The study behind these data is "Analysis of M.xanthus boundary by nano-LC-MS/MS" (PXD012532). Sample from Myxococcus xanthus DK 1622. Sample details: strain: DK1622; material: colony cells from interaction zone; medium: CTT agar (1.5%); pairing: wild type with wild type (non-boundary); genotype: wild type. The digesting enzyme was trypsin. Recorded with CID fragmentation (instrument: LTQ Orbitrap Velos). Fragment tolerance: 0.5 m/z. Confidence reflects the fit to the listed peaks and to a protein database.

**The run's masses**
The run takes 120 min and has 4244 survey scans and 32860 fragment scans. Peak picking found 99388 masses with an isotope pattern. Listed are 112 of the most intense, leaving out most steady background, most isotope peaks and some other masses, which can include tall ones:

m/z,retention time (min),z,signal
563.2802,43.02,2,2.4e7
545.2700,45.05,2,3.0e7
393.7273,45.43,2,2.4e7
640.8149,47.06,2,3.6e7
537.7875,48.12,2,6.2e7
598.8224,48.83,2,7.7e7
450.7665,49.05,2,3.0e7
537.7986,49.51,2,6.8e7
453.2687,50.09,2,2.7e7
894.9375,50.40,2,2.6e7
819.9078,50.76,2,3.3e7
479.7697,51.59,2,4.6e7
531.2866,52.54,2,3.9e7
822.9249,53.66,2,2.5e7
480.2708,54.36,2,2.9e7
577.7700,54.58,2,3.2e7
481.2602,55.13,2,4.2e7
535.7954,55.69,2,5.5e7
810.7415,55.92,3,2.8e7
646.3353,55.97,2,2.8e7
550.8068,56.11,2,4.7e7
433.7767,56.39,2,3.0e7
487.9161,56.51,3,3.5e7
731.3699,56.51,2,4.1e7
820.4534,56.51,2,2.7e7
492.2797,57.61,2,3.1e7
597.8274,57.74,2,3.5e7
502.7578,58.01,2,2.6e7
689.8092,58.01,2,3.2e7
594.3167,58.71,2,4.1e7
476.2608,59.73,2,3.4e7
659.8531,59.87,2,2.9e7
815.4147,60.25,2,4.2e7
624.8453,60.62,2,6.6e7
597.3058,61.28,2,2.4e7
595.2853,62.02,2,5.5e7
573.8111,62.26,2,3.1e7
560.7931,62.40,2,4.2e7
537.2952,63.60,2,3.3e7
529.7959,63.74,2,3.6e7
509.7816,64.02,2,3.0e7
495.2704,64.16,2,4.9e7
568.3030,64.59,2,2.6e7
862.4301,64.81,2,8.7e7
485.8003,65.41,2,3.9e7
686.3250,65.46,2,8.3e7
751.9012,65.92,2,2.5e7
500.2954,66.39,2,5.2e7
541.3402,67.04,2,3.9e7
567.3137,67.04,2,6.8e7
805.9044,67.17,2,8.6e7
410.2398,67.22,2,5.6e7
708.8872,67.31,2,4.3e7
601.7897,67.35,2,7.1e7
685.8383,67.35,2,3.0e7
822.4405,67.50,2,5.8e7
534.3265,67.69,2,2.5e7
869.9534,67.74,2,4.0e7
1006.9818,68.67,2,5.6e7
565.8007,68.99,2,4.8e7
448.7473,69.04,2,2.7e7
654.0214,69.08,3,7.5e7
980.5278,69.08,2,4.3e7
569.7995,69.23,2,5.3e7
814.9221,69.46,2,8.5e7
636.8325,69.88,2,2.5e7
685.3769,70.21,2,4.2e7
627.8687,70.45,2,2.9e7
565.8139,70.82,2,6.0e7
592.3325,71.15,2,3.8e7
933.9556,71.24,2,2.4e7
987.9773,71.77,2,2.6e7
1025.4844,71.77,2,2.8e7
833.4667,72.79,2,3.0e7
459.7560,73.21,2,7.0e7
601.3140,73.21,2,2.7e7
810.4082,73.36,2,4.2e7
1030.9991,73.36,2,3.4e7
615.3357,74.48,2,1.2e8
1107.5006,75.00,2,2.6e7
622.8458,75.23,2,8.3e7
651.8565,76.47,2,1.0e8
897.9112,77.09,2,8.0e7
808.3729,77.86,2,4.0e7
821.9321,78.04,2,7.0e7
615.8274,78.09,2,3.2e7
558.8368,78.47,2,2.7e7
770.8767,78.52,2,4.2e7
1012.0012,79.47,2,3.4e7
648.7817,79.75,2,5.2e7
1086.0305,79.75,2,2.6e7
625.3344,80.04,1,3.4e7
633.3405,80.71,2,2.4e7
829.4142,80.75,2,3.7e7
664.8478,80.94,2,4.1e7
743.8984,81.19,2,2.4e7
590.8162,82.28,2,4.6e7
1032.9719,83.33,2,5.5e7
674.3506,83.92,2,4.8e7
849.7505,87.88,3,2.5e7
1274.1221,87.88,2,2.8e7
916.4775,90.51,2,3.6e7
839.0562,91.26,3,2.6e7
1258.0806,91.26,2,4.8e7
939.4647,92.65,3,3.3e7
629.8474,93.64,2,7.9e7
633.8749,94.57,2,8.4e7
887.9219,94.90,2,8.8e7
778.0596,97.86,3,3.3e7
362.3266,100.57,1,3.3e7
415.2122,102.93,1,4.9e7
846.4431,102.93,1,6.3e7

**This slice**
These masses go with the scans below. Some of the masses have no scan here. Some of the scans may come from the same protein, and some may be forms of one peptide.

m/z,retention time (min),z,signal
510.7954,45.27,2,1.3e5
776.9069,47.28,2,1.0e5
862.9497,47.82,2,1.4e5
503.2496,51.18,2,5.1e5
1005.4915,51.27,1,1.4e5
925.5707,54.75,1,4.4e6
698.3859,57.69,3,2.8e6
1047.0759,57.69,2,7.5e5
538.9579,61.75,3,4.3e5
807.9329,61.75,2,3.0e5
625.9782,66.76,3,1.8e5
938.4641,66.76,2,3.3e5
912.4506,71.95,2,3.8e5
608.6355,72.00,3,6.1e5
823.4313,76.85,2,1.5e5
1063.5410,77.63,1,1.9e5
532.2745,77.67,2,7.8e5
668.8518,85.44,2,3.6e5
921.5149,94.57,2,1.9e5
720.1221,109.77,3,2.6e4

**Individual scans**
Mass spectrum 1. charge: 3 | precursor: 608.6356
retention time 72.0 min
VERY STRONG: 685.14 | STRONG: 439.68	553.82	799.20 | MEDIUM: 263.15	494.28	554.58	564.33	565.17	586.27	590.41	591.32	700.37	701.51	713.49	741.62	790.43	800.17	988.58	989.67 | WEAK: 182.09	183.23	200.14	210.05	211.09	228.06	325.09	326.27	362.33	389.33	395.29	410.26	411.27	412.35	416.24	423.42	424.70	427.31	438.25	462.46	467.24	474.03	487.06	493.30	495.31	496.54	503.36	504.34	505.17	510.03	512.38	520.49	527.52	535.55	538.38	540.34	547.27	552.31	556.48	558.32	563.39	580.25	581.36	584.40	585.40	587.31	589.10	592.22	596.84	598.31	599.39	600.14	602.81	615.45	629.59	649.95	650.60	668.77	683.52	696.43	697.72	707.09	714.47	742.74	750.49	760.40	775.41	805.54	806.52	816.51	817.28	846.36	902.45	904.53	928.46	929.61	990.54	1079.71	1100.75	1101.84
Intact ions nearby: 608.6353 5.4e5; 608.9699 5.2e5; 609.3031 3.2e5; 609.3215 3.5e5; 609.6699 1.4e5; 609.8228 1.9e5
Interpreted peaks: 467.24 y3 +YER; 564.33 y4 +P; 439.68 y7(2+) +TGR; 553.82 y9(2+) +VE; 685.14 y11(2+) +FD; 741.62 y12(2+) +L; 799.20 y13(2+) +D; 228.06 b2 +QV; 586.27 b5-NH3; 700.37 b6-H2O; 200.14 a2; 587.31 b5-NH3+i; 701.51 b6-H2O+i
Peptide candidates:
#1 QVDLFDVETGRPYER, probability 99%
Protein: Agmatinase (MXAN_4431, Q1D421)

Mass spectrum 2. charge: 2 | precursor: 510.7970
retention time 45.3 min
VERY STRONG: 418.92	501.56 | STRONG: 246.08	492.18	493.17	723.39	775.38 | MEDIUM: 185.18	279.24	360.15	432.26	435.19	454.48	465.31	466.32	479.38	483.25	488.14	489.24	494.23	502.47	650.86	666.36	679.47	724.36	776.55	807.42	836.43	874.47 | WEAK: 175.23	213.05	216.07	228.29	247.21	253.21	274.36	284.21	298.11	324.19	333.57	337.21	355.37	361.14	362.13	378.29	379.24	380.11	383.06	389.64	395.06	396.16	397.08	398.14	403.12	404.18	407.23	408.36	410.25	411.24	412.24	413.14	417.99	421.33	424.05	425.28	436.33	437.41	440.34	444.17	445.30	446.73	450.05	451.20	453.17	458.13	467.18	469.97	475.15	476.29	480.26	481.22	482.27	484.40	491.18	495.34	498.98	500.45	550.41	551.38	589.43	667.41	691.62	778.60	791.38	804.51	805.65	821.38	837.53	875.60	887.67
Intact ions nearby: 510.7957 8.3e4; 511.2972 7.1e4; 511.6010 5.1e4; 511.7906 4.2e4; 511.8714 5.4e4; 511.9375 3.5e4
Interpreted peaks: 246.08 y2 +VK; 432.26 y4 +GE; 666.36 y6 +PH; 723.39 y7 +G; 836.43 y8 +L; 418.92 y8(2+); 454.48 y9(2+) +A; 185.18 b2 +LA; 298.11 b3 +L; 589.43 b6 +GPH; 775.38 b8 +GE; 874.47 b9 +V; 337.21 b4-H2O; 501.56 parent-H2O(2+); 667.41 y6+i; 724.36 y7+i; 776.55 b8+i; 837.53 y8+i; 875.60 b9+i
Peptide candidates:
#1 LALGPHGEVK, probability 99%
Protein: Serine/threonine protein kinase (MXAN_1892, Q1DB36)

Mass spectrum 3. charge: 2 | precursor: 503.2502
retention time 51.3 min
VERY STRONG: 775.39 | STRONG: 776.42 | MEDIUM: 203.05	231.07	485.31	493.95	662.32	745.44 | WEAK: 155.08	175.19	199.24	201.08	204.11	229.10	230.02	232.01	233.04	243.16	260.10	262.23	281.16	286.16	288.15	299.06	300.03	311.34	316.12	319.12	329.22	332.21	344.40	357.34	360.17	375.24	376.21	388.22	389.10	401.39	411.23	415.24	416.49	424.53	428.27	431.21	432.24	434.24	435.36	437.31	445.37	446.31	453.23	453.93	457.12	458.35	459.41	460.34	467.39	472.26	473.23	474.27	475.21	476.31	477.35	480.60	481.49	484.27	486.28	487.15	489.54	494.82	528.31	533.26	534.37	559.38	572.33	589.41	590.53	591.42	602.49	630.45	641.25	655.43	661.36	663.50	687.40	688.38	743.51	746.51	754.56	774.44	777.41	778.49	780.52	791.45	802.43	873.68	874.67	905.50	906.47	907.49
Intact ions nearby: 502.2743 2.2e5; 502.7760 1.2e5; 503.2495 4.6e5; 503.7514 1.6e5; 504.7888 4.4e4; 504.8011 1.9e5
Interpreted peaks: 204.11 y2 +GK; 319.12 y3 +D; 434.24 y4 +D; 533.26 y5 +V; 662.32 y6 +E; 775.39 y7 +L; 388.22 y7(2+); 906.47 y8 +M; 231.07 b2 +VM; 473.23 b4 +LE; 572.33 b5 +V; 687.40 b6 +D; 802.43 b7 +D; 203.05 a2; 435.36 y4+i; 474.27 b4+i; 534.37 y5+i; 663.50 y6+i; 688.38 b6+i; 776.42 y7+i; 907.49 y8+i
Peptide candidates:
#1 VMLEVDDGK, probability 99%
Protein: Outer membrane protein, OmpH family (MXAN_4727, Q1D384)

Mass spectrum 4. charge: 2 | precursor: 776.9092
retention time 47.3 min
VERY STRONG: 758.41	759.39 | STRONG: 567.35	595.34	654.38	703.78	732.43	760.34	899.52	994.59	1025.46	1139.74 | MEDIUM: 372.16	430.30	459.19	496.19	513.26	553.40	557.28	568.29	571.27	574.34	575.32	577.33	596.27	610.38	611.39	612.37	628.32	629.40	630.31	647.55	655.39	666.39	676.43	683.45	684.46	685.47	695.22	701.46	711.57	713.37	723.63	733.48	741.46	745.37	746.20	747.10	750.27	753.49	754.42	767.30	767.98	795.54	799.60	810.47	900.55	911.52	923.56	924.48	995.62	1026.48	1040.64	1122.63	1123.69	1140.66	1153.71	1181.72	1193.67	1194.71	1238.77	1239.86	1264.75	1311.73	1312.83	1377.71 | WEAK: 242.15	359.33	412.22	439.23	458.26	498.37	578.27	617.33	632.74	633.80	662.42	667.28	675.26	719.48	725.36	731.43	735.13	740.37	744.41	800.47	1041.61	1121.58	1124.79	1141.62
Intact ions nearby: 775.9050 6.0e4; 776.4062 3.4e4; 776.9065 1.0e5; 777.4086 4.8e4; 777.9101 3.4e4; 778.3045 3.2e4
Interpreted peaks: 372.16 y5; 557.28 y7 +NA; 654.38 y8 +P; 810.47 y9 +R; 911.52 y10 +T; 1040.64 y11 +E; 1153.71 y12 +L; 577.33 y12(2+); 1311.73 y14 +GT; 242.15 b2 +IQ; 513.26 b5 +GTL; 899.52 b8 +ETR; 1181.72 b11 +PNA; 1238.77 b12 +G; 732.43 b15(2+) +PAG; 725.36 b7-H2O; 767.98 parent-H2O(2+); 655.39 y8+i; 900.55 b8+i; 1041.61 y11+i; 1312.83 y14+i
Peptide candidates:
#1 IQGTLETRPNAGPAGA, probability 99%
Protein: Lipoprotein (MXAN_0235, Q1DFQ7)

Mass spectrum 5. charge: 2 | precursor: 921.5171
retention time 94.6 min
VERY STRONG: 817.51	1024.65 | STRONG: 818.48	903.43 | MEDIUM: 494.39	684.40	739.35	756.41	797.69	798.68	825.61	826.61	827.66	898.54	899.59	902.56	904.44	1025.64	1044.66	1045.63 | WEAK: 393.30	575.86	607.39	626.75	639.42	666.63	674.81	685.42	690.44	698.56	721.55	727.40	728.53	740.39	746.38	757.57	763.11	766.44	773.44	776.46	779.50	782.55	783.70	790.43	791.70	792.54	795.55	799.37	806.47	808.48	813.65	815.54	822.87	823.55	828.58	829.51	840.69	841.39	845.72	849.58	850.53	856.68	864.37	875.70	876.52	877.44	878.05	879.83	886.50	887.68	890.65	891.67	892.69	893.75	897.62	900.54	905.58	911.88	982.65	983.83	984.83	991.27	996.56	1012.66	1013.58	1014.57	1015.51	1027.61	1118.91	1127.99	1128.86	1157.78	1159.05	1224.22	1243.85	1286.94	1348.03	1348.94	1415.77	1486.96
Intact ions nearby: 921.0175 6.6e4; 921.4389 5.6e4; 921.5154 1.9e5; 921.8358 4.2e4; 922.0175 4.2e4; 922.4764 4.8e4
Interpreted peaks: no ion series assigned
Peptide candidates: unidentified

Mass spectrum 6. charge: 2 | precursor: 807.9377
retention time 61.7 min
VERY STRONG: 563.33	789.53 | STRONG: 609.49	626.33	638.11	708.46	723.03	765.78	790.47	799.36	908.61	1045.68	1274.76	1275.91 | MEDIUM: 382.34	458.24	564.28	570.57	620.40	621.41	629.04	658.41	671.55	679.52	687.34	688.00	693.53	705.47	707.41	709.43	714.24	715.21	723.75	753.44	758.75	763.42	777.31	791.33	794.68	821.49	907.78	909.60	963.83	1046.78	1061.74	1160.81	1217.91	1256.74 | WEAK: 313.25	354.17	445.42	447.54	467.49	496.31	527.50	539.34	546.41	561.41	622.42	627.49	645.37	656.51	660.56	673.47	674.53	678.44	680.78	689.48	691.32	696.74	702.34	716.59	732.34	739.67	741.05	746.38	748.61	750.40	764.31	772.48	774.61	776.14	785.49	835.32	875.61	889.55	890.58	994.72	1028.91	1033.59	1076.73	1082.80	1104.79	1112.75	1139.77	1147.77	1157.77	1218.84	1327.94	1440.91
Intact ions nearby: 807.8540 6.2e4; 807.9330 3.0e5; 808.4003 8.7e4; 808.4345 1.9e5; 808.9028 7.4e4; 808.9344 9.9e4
Interpreted peaks: 621.41 y5; 708.46 y6 +S; 821.49 y7 +I; 908.61 y8 +S; 1045.68 y9 +H; 1160.81 y10 +D; 609.49 y11(2+) +G; 1274.76 y12 +G; 638.11 y12(2+); 723.03 y14(2+) +AV; 758.75 y15(2+) +A; 707.41 b8; 994.72 b11 +SIS; 1157.77 b12 +Y; 1440.91 b15 +GII; 890.58 y8-H2O; 1256.74 y12-H2O; 689.48 b8-H2O; 889.55 b10-H2O; 1139.77 b12-H2O; 313.25 a4; 799.36 parent-H2O(2+); 709.43 y6+i; 909.60 y8+i; 1046.78 y9+i; 1275.91 y12+i
Peptide candidates:
#1 VAAVGGDHSISYGIIR, probability 99%
Protein: Agmatinase (MXAN_4431, Q1D421)

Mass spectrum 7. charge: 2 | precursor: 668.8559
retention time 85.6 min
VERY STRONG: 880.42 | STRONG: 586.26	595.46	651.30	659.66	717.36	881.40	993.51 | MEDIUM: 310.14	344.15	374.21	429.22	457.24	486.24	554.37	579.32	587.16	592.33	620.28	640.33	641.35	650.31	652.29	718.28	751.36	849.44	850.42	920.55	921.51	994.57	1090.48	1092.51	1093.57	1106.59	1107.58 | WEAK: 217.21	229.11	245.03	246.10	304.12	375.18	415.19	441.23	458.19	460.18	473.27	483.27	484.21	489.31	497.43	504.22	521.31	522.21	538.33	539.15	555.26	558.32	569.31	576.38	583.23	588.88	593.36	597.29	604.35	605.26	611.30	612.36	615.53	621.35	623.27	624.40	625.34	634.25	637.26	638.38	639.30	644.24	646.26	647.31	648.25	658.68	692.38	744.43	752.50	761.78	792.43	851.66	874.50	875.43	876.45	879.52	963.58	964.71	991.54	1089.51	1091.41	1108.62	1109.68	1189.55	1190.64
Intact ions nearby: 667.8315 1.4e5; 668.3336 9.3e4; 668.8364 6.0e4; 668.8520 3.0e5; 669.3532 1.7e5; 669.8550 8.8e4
Interpreted peaks: 374.21 y4; 489.31 y5 +D; 586.26 y6 +P; 717.36 y7 +M; 880.42 y8 +Y; 993.51 y9 +L; 1092.51 y10 +V; 1189.55 y11 +P; 595.46 y11(2+); 245.03 b2 +FP; 344.15 b3 +V; 457.24 b4 +L; 620.28 b5 +Y; 751.36 b6 +M; 963.58 b8 +PD; 1190.64 b11 +GGL; 429.22 a4; 592.33 a5; 659.66 parent-H2O(2+); 375.18 y4+i; 458.19 b4+i; 587.16 y6+i; 621.35 b5+i; 718.28 y7+i; 752.50 b6+i; 881.40 y8+i; 964.71 b8+i; 994.57 y9+i; 1093.57 y10+i
Peptide candidates:
#1 FPVLYMPDGGLK, probability 99%
Protein: Esterase (MXAN_6056, Q1CZI2)

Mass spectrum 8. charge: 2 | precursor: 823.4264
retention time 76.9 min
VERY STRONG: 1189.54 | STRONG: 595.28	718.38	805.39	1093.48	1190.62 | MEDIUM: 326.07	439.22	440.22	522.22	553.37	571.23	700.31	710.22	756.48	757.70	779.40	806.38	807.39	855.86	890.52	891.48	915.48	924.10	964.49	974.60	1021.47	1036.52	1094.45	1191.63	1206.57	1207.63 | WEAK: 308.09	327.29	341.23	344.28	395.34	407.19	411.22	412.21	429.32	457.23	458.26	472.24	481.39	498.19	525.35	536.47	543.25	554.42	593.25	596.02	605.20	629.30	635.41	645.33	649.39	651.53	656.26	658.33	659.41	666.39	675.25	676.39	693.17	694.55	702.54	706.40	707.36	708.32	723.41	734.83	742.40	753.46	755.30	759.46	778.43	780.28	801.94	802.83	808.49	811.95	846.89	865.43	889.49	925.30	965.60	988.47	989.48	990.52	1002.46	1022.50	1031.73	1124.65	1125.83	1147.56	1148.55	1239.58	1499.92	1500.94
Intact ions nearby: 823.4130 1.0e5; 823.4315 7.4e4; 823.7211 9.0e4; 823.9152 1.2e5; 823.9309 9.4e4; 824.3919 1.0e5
Interpreted peaks: 407.19 y3 +MEK; 753.46 y6 +AFQ; 1021.47 y10; 1189.54 y12 +PA; 595.28 y12(2+); 344.28 b3 +ELT; 457.23 b4 +I; 779.40 b8; 1239.58 b13; 326.07 b3-H2O; 439.22 b4-H2O; 536.47 b5-H2O; 1093.48 b12-H2O; 429.32 a4; 865.43 a10; 964.49 y9 or b11; 780.28 b8+i; 1022.50 y10+i; 1094.45 b12-H2O+i; 1190.62 y12+i
Peptide candidates:
#1 ELTIPAGPGGAFQMEK, probability 90%
Protein: Kynurenine 3-monooxygenase (kmo, Q1DDU6)

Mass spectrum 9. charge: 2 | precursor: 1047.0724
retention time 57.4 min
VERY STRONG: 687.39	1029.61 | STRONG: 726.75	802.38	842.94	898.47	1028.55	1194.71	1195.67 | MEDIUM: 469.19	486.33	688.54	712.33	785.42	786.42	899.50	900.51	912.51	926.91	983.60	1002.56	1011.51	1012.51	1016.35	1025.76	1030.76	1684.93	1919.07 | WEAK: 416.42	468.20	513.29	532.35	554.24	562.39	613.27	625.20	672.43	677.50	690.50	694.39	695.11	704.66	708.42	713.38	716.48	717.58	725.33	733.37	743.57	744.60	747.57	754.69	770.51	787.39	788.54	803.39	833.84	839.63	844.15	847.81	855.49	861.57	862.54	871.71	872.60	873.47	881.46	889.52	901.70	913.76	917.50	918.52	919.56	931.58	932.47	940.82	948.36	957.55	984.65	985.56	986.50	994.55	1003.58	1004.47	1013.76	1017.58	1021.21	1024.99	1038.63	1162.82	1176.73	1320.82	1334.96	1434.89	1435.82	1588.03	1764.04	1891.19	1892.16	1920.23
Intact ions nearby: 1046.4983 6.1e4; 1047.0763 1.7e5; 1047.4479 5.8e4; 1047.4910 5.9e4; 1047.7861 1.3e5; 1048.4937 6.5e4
Relative to scan 4, this peptide measures about 540.33 Da heavier. The peaks in common include scan 4's b5 and b8. Moved by the same mass: scan 4's y5 to 912.51 (y10 here), y8 to 1194.71 (y13 here).
Interpreted peaks: 687.39 y7; 855.49 y9 +PA; 912.51 y10 +G; 983.60 y11 +A; 1194.71 y13 +PN; 726.75 y15(2+) +TR; 898.47 y18(2+) +TLE; 926.91 y19(2+) +G; 513.29 b5; 899.50 b8 +ETR; 1919.07 b20; 1176.73 y13-H2O; 1434.89 y15-NH3; 725.33 b7-H2O; 881.46 b8-H2O; 688.54 y7+i; 900.51 b8+i; 984.65 y11+i; 1195.67 y13+i; 1920.23 b20+i
Peptide candidates:
#1 IQGTLETRPNAGPAGAATVLR, probability 99%
Protein: Lipoprotein (MXAN_0235, Q1DFQ7)

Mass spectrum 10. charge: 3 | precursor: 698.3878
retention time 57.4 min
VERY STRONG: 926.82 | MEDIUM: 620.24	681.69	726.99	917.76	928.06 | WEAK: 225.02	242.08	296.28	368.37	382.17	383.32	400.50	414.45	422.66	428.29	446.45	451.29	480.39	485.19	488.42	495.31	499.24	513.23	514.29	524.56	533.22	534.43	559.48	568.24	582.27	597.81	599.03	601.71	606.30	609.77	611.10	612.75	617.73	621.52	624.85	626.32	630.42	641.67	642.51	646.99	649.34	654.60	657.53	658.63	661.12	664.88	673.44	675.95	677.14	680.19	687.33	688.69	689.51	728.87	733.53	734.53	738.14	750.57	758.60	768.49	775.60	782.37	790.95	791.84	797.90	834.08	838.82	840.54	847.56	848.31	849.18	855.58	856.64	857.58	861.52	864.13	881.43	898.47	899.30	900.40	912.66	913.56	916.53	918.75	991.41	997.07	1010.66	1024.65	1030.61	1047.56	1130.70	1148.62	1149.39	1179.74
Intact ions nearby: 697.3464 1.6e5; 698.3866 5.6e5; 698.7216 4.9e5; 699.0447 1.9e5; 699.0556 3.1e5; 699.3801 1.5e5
Same neutral mass as scan 9, in a different charge state and at about the same time. The peaks in common include scan 9's b5, y7, y9 and y19(2+).
Interpreted peaks: 488.42 y4; 630.42 y6 +AA; 687.33 y7 +G; 758.60 y8 +A; 855.58 y9 +P; 790.95 y16(2+); 847.56 y17(2+) +L; 926.82 y19(2+) +GT; 661.12 y20(3+) +Q; 242.08 b2 +IQ; 513.23 b5 +GTL; 620.24 b12(2+); 917.76 y19-H2O(2+); 495.31 b5-H2O; 514.29 b5+i
Peptide candidates:
#1 IQGTLETRPNAGPAGAATVLR, probability 99%
Protein: Lipoprotein (MXAN_0235, Q1DFQ7)

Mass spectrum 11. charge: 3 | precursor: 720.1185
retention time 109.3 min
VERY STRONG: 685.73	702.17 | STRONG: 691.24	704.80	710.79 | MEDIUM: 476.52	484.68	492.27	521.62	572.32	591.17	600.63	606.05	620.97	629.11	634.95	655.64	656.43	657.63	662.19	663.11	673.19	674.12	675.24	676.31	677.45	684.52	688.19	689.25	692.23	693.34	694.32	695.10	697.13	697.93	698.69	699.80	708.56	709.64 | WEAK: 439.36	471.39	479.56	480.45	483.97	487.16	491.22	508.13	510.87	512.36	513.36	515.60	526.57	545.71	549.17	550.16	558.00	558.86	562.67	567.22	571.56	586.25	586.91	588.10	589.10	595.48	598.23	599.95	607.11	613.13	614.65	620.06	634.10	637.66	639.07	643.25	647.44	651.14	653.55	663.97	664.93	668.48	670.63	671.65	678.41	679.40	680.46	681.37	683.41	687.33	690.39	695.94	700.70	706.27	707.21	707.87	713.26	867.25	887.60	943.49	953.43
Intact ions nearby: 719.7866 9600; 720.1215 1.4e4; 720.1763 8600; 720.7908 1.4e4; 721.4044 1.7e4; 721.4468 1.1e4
Interpreted peaks: no ion series assigned
Peptide candidates: not identified

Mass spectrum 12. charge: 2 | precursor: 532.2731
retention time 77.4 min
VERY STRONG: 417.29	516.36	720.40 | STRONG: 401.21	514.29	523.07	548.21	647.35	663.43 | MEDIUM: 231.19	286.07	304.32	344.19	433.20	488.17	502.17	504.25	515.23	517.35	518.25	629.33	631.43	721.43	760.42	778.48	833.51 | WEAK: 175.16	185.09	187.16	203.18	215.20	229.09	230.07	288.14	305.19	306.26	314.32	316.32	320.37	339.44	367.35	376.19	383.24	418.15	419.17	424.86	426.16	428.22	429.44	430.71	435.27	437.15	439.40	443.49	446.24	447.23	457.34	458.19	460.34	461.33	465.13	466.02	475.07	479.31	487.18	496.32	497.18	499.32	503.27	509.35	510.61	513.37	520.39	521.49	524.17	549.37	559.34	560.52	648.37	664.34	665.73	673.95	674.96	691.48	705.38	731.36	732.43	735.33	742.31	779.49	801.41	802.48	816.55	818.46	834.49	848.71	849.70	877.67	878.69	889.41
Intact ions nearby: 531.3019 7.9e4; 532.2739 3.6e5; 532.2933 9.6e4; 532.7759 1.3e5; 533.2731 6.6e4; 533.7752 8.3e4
Interpreted peaks: 175.16 y1 +R; 304.32 y2 +E; 417.29 y3 +L; 516.36 y4 +V; 663.43 y5 +F; 720.40 y6 +G; 833.51 y7 +L; 231.19 b2 +DD; 344.19 b3 +L; 401.21 b4 +G; 548.21 b5 +F; 647.35 b6 +V; 760.42 b7 +L; 889.41 b8 +E; 499.32 y4-NH3; 816.55 y7-NH3; 383.24 b4-H2O; 629.33 b6-H2O; 203.18 a2; 316.32 a3; 523.07 parent-H2O(2+); 418.15 y3+i; 517.35 y4+i; 549.37 b5+i; 648.37 b6+i; 664.34 y5+i; 721.43 y6+i; 834.49 y7+i
Peptide candidates:
#1 DDLGFVLER, probability 99%
Protein: Outer membrane protein, OmpH family (MXAN_4727, Q1D384)

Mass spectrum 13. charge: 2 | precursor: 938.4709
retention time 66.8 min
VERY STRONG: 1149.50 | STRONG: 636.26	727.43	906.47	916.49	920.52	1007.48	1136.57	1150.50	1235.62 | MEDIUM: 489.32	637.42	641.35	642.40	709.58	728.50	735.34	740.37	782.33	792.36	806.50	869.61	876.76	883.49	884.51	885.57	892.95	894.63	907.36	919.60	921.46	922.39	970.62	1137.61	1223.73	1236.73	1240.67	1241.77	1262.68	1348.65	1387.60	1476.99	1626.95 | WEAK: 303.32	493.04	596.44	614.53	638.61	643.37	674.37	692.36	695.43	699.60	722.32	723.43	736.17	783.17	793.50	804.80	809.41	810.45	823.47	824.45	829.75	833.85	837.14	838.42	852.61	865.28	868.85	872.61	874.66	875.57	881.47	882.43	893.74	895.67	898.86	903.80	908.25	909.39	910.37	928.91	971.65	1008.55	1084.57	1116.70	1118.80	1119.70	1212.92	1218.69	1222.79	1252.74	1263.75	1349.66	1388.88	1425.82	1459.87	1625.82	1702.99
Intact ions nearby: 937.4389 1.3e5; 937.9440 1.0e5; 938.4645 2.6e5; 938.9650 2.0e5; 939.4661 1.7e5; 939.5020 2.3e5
Interpreted peaks: 735.34 y7; 1149.50 y11; 1262.68 y12 +L; 1425.82 y13 +Y; 1625.82 y15 +TV; 614.53 b5; 727.43 b6 +L; 824.45 b7 +P; 881.47 y8-NH3; 596.44 b5-H2O; 806.50 b7-H2O; 728.50 b6+i; 736.17 y7+i; 1150.50 y11+i; 1263.75 y12+i
Peptide candidates:
#1 HITVYLPPGYTTAAESR, probability 90%
Protein: Esterase (MXAN_6056, Q1CZI2)

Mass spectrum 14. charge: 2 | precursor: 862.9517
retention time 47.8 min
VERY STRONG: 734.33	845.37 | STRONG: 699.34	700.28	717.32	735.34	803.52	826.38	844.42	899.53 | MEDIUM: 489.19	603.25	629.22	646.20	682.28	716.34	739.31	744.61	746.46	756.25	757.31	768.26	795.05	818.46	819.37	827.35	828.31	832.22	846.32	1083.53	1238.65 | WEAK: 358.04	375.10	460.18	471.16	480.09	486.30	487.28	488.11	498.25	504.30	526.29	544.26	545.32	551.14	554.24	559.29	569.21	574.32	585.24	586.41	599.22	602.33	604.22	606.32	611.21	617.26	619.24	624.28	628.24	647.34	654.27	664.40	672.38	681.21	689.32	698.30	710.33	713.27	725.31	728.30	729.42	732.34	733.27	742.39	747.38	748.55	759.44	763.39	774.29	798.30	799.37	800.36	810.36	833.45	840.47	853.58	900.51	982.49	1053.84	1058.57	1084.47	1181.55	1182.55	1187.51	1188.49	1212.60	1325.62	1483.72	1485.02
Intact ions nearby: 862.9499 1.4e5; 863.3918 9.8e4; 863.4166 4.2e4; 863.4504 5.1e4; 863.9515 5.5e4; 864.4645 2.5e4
Relative to scan 4, this peptide measures about 172.08 Da heavier. Shared peaks include scan 4's b8, b11, b12 and b15(2+). Shifted by that mass: scan 4's y5 to 544.26 (y7 here), y8 to 826.38 (y10 here), y9 to 982.49 (y11 here), y10 to 1083.53 (y12 here), y11 to 1212.60 (y13 here).
Interpreted peaks: 544.26 y7; 826.38 y10 +PNA; 982.49 y11 +R; 1083.53 y12 +T; 1212.60 y13 +E; 1325.62 y14 +L; 1483.72 y16 +GT; 899.53 b8; 1181.55 b11 +PNA; 1238.65 b12 +G; 732.34 b15(2+) +PAG; 803.52 b17(2+) +AA; 526.29 y7-H2O; 624.28 b6-H2O; 725.31 b7-H2O; 900.51 b8+i; 1084.47 y12+i; 1182.55 b11+i
Peptide candidates:
#1 IQGTLETRPNAGPAGAAT, probability 99%
Protein: Lipoprotein (MXAN_0235, Q1DFQ7)

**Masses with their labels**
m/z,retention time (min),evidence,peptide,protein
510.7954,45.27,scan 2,LALGPHGEVK,Serine/threonine protein kinase (Q1DB36)
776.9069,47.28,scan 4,IQGTLETRPNAGPAGA,Lipoprotein (Q1DFQ7)
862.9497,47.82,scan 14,IQGTLETRPNAGPAGAAT,Lipoprotein (Q1DFQ7)
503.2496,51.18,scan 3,VMLEVDDGK,"Outer membrane protein, OmpH family (Q1D384)"
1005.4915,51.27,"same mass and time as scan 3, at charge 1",VMLEVDDGK,"Outer membrane protein, OmpH family (Q1D384)"
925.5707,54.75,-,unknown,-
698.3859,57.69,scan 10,IQGTLETRPNAGPAGAATVLR,Lipoprotein (Q1DFQ7)
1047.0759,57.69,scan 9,IQGTLETRPNAGPAGAATVLR,Lipoprotein (Q1DFQ7)
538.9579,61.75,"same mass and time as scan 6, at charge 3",VAAVGGDHSISYGIIR,Agmatinase (Q1D421)
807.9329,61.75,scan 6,VAAVGGDHSISYGIIR,Agmatinase (Q1D421)
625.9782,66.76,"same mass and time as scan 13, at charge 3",HITVYLPPGYTTAAESR,Esterase (Q1CZI2)
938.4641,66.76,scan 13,HITVYLPPGYTTAAESR,Esterase (Q1CZI2)
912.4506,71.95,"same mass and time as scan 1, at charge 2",QVDLFDVETGRPYER,Agmatinase (Q1D421)
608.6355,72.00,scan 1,QVDLFDVETGRPYER,Agmatinase (Q1D421)
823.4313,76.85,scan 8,ELTIPAGPGGAFQMEK,kmo
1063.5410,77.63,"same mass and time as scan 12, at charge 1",DDLGFVLER,"Outer membrane protein, OmpH family (Q1D384)"
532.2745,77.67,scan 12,DDLGFVLER,"Outer membrane protein, OmpH family (Q1D384)"
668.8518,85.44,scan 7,FPVLYMPDGGLK,Esterase (Q1CZI2)
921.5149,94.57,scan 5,unknown,-
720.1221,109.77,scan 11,unknown,-

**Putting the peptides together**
- Scans 1 and 6: 2 peptides of Agmatinase (MXAN_4431, Q1D421). These scans cover residues 59-73 and 143-158 of its 345 residues.
- Scans 3 and 12: 2 peptides of Outer membrane protein, OmpH family (MXAN_4727, Q1D384). These scans cover residues 40-48 and 142-150 of its 187 residues.
- Scans 4, 9, 10 and 14: 3 peptides of Lipoprotein (MXAN_0235, Q1DFQ7). These scans cover residues 127-147 of its 153 residues.
- Scans 7 and 13: 2 peptides of Esterase (MXAN_6056, Q1CZI2). These scans cover residues 58-86 of its 292 residues.